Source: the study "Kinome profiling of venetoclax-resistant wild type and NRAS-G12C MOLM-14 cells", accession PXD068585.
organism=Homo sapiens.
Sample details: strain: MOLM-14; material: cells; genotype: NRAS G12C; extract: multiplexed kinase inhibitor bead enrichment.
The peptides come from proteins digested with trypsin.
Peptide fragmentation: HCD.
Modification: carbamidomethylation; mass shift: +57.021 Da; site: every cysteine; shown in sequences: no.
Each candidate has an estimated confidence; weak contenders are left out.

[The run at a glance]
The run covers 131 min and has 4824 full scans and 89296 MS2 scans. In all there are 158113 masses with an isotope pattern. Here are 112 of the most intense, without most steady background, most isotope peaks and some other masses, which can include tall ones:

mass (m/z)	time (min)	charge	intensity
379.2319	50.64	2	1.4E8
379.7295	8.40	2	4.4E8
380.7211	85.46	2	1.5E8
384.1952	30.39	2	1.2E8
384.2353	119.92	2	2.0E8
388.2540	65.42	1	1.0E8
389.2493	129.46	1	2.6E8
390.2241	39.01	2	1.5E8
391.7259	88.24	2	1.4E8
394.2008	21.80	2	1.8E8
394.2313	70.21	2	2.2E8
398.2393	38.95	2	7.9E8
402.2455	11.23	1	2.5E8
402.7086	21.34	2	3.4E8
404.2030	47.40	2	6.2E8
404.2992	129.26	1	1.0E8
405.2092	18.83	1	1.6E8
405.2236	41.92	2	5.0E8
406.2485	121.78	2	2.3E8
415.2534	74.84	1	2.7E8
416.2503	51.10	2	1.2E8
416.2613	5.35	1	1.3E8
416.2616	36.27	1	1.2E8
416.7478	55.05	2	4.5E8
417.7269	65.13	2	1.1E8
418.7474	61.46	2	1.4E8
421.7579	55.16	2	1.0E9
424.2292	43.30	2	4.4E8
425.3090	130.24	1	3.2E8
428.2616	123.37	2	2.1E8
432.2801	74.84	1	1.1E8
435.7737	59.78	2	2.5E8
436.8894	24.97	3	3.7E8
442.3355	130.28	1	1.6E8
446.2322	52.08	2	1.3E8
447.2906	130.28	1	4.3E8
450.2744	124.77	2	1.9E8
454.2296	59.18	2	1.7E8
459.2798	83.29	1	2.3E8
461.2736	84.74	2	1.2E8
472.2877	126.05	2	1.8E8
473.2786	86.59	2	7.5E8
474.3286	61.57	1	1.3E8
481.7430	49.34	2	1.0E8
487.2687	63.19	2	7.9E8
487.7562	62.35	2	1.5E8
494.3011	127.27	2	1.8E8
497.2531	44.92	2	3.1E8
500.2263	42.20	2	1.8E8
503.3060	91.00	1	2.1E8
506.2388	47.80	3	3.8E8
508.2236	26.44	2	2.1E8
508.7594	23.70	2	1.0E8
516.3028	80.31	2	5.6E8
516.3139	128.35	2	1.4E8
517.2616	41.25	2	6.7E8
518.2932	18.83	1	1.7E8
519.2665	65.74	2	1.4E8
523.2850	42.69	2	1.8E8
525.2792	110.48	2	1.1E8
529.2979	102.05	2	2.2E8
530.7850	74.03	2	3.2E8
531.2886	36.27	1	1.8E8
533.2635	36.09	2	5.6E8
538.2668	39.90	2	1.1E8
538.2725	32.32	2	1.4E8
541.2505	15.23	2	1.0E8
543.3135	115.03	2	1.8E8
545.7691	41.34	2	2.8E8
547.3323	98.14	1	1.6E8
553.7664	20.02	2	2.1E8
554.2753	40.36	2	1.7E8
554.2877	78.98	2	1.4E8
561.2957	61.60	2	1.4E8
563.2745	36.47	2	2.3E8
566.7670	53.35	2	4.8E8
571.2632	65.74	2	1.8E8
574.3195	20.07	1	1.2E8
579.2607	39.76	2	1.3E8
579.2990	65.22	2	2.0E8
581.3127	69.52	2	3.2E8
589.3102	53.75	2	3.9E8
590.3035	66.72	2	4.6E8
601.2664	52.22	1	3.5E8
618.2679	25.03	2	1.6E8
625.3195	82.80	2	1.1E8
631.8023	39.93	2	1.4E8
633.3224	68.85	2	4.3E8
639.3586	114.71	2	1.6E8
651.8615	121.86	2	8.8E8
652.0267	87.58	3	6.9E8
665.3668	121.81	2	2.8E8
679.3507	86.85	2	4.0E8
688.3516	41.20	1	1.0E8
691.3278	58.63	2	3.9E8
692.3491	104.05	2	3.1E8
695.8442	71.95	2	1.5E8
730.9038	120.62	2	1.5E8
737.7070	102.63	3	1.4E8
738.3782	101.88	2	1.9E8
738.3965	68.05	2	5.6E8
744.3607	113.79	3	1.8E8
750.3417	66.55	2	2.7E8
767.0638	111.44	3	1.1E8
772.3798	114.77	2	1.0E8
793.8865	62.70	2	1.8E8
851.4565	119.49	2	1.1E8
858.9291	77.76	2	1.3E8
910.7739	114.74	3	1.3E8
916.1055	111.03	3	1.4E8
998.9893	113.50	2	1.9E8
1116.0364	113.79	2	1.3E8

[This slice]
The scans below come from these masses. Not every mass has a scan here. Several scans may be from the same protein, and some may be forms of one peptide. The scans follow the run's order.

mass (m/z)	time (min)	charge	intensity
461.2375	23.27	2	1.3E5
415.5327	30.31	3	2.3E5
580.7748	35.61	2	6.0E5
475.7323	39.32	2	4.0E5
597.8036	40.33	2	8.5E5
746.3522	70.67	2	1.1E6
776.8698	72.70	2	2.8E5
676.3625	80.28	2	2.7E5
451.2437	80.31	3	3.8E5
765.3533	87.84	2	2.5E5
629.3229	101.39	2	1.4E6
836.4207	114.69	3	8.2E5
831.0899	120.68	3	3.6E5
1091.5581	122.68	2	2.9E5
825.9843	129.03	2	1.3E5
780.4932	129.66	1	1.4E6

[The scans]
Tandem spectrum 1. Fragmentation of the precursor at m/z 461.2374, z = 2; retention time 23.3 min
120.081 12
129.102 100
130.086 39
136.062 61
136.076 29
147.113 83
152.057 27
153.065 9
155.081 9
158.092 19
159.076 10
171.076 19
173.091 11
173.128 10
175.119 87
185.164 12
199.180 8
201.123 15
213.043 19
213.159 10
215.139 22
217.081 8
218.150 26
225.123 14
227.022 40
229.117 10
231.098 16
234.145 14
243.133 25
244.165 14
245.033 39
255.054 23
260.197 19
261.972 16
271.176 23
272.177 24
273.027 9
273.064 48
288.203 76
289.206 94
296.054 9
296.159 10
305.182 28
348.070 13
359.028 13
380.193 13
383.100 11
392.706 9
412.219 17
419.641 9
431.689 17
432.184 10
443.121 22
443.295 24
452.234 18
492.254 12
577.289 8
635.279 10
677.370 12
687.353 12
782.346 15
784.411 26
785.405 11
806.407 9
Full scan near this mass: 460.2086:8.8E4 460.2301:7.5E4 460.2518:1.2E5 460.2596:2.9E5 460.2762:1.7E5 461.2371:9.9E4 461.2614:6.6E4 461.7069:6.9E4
Assignment: unknown

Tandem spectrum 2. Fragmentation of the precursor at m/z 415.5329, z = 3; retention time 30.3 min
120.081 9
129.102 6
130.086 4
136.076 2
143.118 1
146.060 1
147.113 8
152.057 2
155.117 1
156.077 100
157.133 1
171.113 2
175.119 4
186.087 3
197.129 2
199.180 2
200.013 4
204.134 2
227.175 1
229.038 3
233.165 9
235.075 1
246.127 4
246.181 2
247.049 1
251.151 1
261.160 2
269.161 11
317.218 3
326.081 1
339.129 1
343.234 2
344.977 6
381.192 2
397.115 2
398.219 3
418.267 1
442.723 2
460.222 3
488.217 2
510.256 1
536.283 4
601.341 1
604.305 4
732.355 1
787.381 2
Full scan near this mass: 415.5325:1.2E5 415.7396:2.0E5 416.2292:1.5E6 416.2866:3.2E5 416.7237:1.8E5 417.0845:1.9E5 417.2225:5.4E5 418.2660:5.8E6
Assignment: CLSPGGHPTYR
How sure: 60%
Not ruled out: none in contention
Fragment annotation: 246.127: a2 | 175.119: y1 | 536.283: y4 | 136.076: Y immonium | 442.723: y8++ | 787.381: y7

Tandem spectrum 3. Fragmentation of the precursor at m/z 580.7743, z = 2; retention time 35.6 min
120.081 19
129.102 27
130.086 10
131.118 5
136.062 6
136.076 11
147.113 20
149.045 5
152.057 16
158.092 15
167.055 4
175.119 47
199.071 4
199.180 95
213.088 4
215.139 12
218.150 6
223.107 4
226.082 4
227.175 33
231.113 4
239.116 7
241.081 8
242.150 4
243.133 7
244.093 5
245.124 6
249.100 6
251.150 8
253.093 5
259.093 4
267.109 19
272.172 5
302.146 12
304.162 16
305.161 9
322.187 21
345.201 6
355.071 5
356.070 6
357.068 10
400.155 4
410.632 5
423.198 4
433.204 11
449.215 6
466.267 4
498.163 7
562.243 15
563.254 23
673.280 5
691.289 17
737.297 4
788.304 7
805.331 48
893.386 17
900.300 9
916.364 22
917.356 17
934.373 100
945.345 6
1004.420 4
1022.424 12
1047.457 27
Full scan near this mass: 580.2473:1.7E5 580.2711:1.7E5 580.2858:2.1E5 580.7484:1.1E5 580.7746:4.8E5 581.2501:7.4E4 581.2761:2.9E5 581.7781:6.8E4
Assignment: LLENEEEER
How sure: 99%
Not ruled out: none in contention
Fragment annotation: 934.373: y7 | 199.180: a2 | 805.331: y6 | 175.119: y1 | 227.175: b2 | 1047.457: y8 | 916.364: y7-H2O | 691.289: y5 | 917.356: y7-NH3 | 304.162: y2 | 562.243: y4 | 158.092: y1-NH3 | 215.139: int(LE-CO) | 433.204: y3 | 241.081: int(EE-H2O) | 243.133: int(LE) | 788.304: y6-NH3 | 673.280: y5-H2O | 244.093: int(EN) | 259.093: int(EE) | 226.082: int(EN-H2O)

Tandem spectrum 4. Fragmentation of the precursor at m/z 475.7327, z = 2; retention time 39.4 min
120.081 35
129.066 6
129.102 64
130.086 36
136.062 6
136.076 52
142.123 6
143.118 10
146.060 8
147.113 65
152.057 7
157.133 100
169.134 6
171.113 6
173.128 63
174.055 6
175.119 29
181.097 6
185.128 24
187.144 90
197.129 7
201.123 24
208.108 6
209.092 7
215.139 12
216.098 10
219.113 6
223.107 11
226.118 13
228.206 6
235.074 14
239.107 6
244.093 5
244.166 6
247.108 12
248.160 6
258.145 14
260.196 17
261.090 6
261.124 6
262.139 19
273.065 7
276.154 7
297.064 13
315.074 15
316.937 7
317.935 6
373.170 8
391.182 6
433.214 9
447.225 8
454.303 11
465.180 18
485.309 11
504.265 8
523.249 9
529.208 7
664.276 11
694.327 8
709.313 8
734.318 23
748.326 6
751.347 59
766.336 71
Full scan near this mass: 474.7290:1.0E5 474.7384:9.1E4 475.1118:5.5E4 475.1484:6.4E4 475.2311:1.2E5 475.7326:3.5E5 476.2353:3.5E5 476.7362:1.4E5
Assignment: ALGGEGW[Trp->Kynurenin]EK
How sure: 85%
Not ruled out: none in contention
Fragment annotation: 157.133: a2 | 766.336: y7 | 147.113: y1 | 129.102: y1-H2O | 130.086: y1-NH3 | 185.128: b2 | 258.145: y2-H2O | 523.249: y4 | 709.313: y6 | 276.154: y2 | 748.326: y7-H2O | 244.093: int(GGE)

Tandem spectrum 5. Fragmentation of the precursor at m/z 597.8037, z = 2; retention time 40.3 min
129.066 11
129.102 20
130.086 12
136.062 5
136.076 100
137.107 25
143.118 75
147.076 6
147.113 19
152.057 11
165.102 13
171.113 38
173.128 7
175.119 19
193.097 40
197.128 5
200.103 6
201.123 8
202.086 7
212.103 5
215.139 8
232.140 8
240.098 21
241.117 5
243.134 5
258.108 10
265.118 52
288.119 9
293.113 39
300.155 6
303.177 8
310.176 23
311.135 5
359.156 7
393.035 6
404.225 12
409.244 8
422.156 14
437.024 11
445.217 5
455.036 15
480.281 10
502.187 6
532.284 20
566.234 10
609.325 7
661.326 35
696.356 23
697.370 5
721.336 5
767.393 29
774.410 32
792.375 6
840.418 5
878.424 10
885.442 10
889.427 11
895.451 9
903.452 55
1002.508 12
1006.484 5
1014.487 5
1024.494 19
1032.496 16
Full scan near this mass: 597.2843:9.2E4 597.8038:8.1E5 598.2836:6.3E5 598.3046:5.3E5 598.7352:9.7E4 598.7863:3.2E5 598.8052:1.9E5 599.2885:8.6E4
Assignment: AVEQASEAVYK
How sure: 99%
Not ruled out: none in contention
Fragment annotation: 136.076: Y immonium | 143.118: a2 | 171.113: b2 | 767.393: y7 | 696.356: y6 | 310.176: y2 | 129.102: y1-H2O | 147.113: y1 | 1024.494: y9 | 130.086: y1-NH3 | 480.281: y4 | 878.424: y8-NH3 | 895.451: y8 | 288.119: int(ASE) | 409.244: y3 | 359.156: int(ASEA) | 609.325: y5 | 300.155: b3 | 1006.484: y9-H2O

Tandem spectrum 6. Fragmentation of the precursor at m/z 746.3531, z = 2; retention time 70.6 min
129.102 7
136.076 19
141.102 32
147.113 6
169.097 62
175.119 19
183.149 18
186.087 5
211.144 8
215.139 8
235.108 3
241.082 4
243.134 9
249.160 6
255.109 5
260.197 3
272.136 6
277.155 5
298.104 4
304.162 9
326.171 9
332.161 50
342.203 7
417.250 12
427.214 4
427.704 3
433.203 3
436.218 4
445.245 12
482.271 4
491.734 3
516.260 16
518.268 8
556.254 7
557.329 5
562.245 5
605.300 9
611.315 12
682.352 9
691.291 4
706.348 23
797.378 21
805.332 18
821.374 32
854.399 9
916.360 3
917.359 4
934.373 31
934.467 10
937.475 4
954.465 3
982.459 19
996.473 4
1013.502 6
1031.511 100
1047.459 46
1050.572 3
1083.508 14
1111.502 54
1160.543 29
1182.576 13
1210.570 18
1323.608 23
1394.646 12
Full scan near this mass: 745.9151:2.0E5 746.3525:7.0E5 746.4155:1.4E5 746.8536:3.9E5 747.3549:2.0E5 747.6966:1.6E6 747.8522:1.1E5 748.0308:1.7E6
Compared with scan 3, this peptide measures about 331.16 Da heavier. The peaks in common include that scan's y1, y2, y3, y4, y5, y6, y7 and y8.
Assignment: PAYLLENEEEER
How sure: 99%
Not ruled out: none in contention
Fragment annotation: 169.097: b2 | 332.161: b3 | 1047.459: y8 | 141.102: a2 | 934.373: y7 | 1160.543: y9 | 1323.608: y10 | 136.076: Y immonium | 175.119: y1 | 805.332: y6 | 1394.646: y11 | 445.245: b4 | 417.250: a4 | 304.162: y2 | 243.134: int(LE) | 215.139: int(LE-CO) | 249.160: int(YL-CO) | 562.245: y4 | 277.155: int(YL) | 691.291: y5 | 917.359: y7-H2O 13C | 916.360: y7-H2O | 433.203: y3 | 235.108: int(AY)

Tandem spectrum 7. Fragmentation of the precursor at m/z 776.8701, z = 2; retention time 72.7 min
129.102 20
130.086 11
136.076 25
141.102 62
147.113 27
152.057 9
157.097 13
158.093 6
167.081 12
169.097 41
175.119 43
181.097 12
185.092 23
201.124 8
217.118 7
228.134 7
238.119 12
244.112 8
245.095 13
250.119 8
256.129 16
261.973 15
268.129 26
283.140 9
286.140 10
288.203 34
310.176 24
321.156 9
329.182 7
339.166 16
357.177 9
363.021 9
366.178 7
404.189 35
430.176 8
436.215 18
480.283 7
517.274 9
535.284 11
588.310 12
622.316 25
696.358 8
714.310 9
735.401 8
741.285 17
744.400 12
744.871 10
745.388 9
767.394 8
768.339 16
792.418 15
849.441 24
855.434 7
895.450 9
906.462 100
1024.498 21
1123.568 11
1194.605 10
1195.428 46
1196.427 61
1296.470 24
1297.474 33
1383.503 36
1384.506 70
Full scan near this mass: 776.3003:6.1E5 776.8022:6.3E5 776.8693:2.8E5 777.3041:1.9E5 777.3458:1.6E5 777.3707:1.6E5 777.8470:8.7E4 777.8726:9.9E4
Compared with scan 5, the neutral mass is about 358.13 Da heavier. Shared peaks include that scan's y1, y2, y4, y6, y7, y8 and y9.
Assignment: M[Oxidation]PNAVEQASEAVYK
How sure: 98%
Not ruled out: none in contention
Fragment annotation: 147.113: y1 | 136.076: Y immonium | 310.176: y2 | 1024.498: y9 | 129.102: y1-H2O | 768.339: b7-H2O | 245.095: b2 | 181.097: b2-CH4SO | 130.086: y1-NH3 | 1123.568: y10 | 1194.605: y11 | 744.871: precursor-CH4SO++ | 895.450: y8 | 430.176: b4 | 767.394: y7 | 696.358: y6 | 366.178: b4-CH4SO | 480.283: y4

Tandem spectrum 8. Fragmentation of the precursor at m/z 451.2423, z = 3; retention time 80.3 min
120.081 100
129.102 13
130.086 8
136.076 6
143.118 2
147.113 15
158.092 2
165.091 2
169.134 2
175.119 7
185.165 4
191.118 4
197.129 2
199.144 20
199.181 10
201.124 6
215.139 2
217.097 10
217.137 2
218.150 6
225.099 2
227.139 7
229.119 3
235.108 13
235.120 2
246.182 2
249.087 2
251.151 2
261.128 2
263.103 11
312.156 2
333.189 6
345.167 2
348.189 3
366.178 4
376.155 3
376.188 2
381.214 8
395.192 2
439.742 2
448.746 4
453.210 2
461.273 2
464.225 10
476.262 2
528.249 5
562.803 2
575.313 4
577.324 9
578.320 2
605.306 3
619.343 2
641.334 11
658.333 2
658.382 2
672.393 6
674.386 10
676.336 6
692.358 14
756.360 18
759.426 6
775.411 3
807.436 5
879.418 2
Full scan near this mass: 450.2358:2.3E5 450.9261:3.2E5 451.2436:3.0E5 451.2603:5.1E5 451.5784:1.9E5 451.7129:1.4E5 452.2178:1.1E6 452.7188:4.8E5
Assignment: HPQLEAVLMGTR
How sure: 90%
Not ruled out: none in contention
Fragment annotation: 464.225: y4 | 175.119: y1 | 333.189: y3 | 676.336: b6 | 775.411: b7 | 605.306: b5 | 158.092: y1-NH3 | 658.333: b6-H2O | 345.167: b3-H2O | 235.120: b2 | 476.262: b4

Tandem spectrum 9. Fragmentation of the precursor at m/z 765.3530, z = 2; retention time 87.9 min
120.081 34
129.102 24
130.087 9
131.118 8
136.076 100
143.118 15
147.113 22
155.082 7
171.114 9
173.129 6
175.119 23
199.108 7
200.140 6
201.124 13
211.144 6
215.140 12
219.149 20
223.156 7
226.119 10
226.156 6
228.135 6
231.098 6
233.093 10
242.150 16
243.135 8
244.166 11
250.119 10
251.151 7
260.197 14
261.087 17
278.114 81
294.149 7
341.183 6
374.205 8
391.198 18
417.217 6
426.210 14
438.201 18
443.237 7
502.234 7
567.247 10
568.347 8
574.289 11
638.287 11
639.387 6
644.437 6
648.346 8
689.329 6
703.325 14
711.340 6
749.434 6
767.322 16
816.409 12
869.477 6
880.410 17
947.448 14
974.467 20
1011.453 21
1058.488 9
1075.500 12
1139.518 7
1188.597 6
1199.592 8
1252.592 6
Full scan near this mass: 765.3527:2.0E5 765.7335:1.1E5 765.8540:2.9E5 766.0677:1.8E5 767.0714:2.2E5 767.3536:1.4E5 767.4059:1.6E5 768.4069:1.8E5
Assignment: YNLQMLEAEGSM[Oxidation]K
How sure: 99%
Not ruled out: none in contention
Fragment annotation: 136.076: Y immonium | 278.114: b2 | 129.102: y1-H2O | 147.113: y1 | 1011.453: y9 | 391.198: b3 | 438.201: y4 | 880.410: y8 | 261.087: b2-NH3 | 767.322: y7 | 242.150: int(LQ) | 947.448: y9-CH4SO | 703.325: y7-CH4SO | 816.409: y8-CH4SO | 215.140: int(LE-CO) | 574.289: y6-CH4SO | 638.287: y6 | 567.247: y5 | 250.119: a2 | 130.087: y1-NH3 | 243.135: int(LE) | 374.205: y4-CH4SO | 1139.518: y10 | 294.149: y2 | 502.234: b4-NH3 | 228.135: int(NL) | 1188.597: y11-CH4SO | 1252.592: y11 | 200.140: int(NL-CO)

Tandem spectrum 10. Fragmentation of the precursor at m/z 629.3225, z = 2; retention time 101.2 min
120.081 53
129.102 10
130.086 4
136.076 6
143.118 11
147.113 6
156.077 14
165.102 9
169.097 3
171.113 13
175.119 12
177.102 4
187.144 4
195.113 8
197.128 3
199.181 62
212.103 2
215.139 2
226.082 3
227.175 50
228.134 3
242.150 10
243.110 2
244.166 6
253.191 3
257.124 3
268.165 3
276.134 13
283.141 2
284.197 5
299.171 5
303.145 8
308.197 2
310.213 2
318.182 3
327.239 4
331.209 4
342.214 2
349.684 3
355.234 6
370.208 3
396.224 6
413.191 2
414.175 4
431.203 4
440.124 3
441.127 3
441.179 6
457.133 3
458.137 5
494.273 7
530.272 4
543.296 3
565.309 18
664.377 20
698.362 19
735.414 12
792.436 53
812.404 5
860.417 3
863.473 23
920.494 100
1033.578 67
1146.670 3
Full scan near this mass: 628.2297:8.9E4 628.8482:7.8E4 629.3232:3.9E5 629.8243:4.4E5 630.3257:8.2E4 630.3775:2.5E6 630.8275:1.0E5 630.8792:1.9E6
Assignment: GLFQNPAVQFH
How sure: 95%
Not ruled out: none in contention
Fragment annotation: 120.081: F immonium | 698.362: y6 | 156.077: y1 | 171.113: b2 | 143.118: a2 | 303.145: y2 | 812.404: y7 | 530.272: y4 | 431.203: y3 | 414.175: y3-NH3 | 318.182: b3 | 349.684: y6++ | 413.191: y3-H2O

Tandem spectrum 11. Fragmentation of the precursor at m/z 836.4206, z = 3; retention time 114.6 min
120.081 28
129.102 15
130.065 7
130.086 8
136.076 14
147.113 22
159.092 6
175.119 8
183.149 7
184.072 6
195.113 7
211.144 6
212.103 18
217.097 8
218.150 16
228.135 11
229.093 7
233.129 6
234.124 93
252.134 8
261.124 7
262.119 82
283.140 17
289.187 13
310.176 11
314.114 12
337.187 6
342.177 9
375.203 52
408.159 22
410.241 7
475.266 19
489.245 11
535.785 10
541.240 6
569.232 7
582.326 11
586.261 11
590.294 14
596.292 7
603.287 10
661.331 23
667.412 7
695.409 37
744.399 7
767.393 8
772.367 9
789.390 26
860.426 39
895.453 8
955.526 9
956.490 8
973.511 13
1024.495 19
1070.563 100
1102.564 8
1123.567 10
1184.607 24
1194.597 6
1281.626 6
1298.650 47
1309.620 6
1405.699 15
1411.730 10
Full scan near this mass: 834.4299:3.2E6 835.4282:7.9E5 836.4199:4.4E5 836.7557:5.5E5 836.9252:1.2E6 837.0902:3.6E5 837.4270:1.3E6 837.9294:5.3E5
Compared with scan 7, this peptide measures about 954.51 Da heavier. Shared peaks include scan 7's y1, y2, y7, y8, y9, y10 and y11.
Assignment: LPQGSLVPYM[Oxidation]PNAVEQASEAVYK
How sure: 98%
Not ruled out: none in contention
Fragment annotation: 695.409: b7 | 147.113: y1 | 1024.495: y9 | 129.102: y1-H2O | 1405.699: y13 | 136.076: Y immonium | 310.176: y2 | 1123.567: y10 | 955.526: b9 | 1102.564: b10 | 767.393: y7 | 895.453: y8 | 130.086: y1-NH3 | 667.412: a7 | 183.149: a2 | 211.144: b2 | 1194.597: y11
Another precursor seems to contribute: NFINNPLAQADWAAK, 2+, precursor 836.93. Ions: 218.150: y2 | 262.119: b2 | 289.187: y3 | 375.203: b3 | 475.266: y4 | 489.245: b4 | 590.294: y5 | 603.287: b5 | 661.331: y6 | 789.390: y7 | 860.426: y8 | 973.511: y9 | 1070.563: y10 | 1184.607: y11 | 1298.650: y12 | 1411.730: y13

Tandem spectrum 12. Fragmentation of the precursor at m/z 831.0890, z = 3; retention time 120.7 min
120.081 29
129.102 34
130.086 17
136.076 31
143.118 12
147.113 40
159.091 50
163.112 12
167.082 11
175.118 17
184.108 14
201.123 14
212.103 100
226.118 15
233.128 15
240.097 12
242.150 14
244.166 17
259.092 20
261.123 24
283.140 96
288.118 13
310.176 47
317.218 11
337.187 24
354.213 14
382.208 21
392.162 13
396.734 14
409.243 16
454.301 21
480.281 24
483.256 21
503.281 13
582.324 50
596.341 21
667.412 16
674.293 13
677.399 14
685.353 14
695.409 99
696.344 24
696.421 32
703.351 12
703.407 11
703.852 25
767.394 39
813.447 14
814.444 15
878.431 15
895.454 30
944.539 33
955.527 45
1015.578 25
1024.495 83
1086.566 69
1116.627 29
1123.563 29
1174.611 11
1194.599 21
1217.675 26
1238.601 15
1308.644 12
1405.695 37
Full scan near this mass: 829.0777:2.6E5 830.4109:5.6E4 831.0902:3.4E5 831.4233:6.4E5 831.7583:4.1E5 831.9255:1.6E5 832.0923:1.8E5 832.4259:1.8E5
Relative to scan 11, this peptide measures about 15.99 Da lighter. Shared peaks include that scan's y1, y2, y7, y8, y9, y10, y11 and y13. Shifted by that mass: that scan's b10 to 1086.566.
Assignment: LPQGSLVPYMPNAVEQASEAVYK
How sure: 99%
Not ruled out: none in contention
Fragment annotation: 212.103: int(PN) | 695.409: b7 | 283.140: int(PQG) | 1024.495: y9 | 1086.566: b10 | 582.324: int(PQGSLV) | 310.176: y2 | 955.527: b9 | 147.113: y1 | 767.394: y7 | 1405.695: y13 | 129.102: y1-H2O | 136.076: Y immonium | 895.454: y8 | 1123.563: y10 | 261.123: int(PY) | 480.281: y4 | 596.341: b6 | 483.256: b5 | 382.208: int(PNAV) | 1194.599: y11 | 130.086: y1-NH3 | 667.412: a7 | 409.243: y3 | 233.128: int(PY-CO) | 878.431: y8-NH3 | 226.118: int(PQ) | 201.123: int(SL) | 184.108: int(PN-CO) | 677.399: b7-H2O | 674.293: int(PYMPNA) | 392.162: int(PYM) | 288.118: int(ASE) | 1308.644: y12 | 703.351: y13++

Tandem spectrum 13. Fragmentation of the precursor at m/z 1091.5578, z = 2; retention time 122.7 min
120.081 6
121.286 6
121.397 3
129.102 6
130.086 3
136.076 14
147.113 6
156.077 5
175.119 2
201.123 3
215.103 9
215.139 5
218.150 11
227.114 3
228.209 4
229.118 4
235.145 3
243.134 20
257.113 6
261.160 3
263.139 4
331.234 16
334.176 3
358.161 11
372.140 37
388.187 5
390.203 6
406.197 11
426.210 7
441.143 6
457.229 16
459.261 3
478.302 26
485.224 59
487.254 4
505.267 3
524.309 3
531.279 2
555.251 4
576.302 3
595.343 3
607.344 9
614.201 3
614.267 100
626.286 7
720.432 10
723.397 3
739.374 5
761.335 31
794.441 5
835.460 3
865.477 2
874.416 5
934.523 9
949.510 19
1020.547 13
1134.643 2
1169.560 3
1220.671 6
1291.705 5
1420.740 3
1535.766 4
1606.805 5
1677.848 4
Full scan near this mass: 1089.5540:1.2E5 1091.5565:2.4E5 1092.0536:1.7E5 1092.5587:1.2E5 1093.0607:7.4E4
Assignment: ELYVAADEASIAPILAEAQAH
How sure: 99%
Not ruled out: none in contention
Fragment annotation: 243.134: b2 | 949.510: y9 | 136.076: Y immonium | 1020.547: y10 | 406.197: b3 | 626.286: y6 | 426.210: y4 | 1220.671: y12 | 156.077: y1 | 1291.705: y13 | 388.187: b3-H2O | 215.139: a2 | 739.374: y7 | 1606.805: y16 | 1535.766: y15 | 555.251: y5 | 487.254: b4-H2O | 1677.848: y17 | 576.302: b5 | 524.309: int(PILAE) | 334.176: int(YVA) | 1420.740: y14 | 227.114: y2 | 505.267: b4 | 595.343: int(PILAEA)

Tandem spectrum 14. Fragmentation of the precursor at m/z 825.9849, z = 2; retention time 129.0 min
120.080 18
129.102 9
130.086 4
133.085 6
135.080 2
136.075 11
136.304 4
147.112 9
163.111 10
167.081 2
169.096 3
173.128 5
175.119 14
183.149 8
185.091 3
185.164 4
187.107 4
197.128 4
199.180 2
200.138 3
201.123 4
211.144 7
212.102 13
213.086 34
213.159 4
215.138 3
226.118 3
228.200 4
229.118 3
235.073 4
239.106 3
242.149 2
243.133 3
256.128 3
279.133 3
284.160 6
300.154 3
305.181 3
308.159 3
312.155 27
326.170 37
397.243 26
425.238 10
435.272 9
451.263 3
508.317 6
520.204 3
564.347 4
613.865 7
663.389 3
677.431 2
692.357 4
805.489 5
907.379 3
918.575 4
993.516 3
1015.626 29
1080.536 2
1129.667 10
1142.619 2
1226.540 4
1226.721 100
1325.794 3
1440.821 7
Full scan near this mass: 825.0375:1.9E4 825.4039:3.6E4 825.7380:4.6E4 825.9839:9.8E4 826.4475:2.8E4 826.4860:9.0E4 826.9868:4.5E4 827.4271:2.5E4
Assignment: LPDVPNPLQILYIR
How sure: 99%
Not ruled out: none in contention
Fragment annotation: 1226.721: y10 | 326.170: b3 | 213.086: int(PD) | 1015.626: y8 | 312.155: int(PDV) | 397.243: a4 | 175.119: y1 | 212.102: int(PN) | 136.075: Y immonium | 425.238: b4 | 1129.667: y9 | 183.149: a2 | 211.144: b2 | 1440.821: y12 | 613.865: y10++ | 508.317: y8++ | 805.489: y6 | 197.128: int(VP) | 564.347: y4 | 918.575: y7 | 308.159: b3-H2O | 451.263: y3 | 185.091: int(PD-CO) | 1325.794: y11 | 242.149: int(LQ) | 677.431: y5

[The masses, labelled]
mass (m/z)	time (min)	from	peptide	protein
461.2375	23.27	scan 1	unassigned	-
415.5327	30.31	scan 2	CLSPGGHPTYR (uncertain)	FLAD1, if the peptide is right
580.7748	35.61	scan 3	LLENEEEER	FLAD1
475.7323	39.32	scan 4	ALGGEGW[Trp->Kynurenin]EK	FLAD1
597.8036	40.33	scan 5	AVEQASEAVYK	FLAD1
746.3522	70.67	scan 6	PAYLLENEEEER	FLAD1
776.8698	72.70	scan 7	M[Oxidation]PNAVEQASEAVYK	FLAD1
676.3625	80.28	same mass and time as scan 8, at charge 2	HPQLEAVLMGTR	FLAD1
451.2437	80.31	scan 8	HPQLEAVLMGTR	FLAD1
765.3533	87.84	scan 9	YNLQMLEAEGSM[Oxidation]K	FLAD1
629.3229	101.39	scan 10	GLFQNPAVQFH	FLAD1
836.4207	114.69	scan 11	LPQGSLVPYM[Oxidation]PNAVEQASEAVYK	FLAD1
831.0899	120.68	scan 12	LPQGSLVPYMPNAVEQASEAVYK	FLAD1
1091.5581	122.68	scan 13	ELYVAADEASIAPILAEAQAH	FLAD1
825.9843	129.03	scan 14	LPDVPNPLQILYIR	FLAD1
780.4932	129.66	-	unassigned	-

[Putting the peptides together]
- Scans 3, 4, 5, 6, 7, 8, 9, 10, 11, 12, 13 and 14: 11 peptides of FAD synthase (FLAD1, Q8NFF5). These scans cover residues 211-219, 270-280, 283-303, 346-368, 424-437, 456-468, 478-489 and 572-583 of its 587 residues. Scan 2 may belong here too.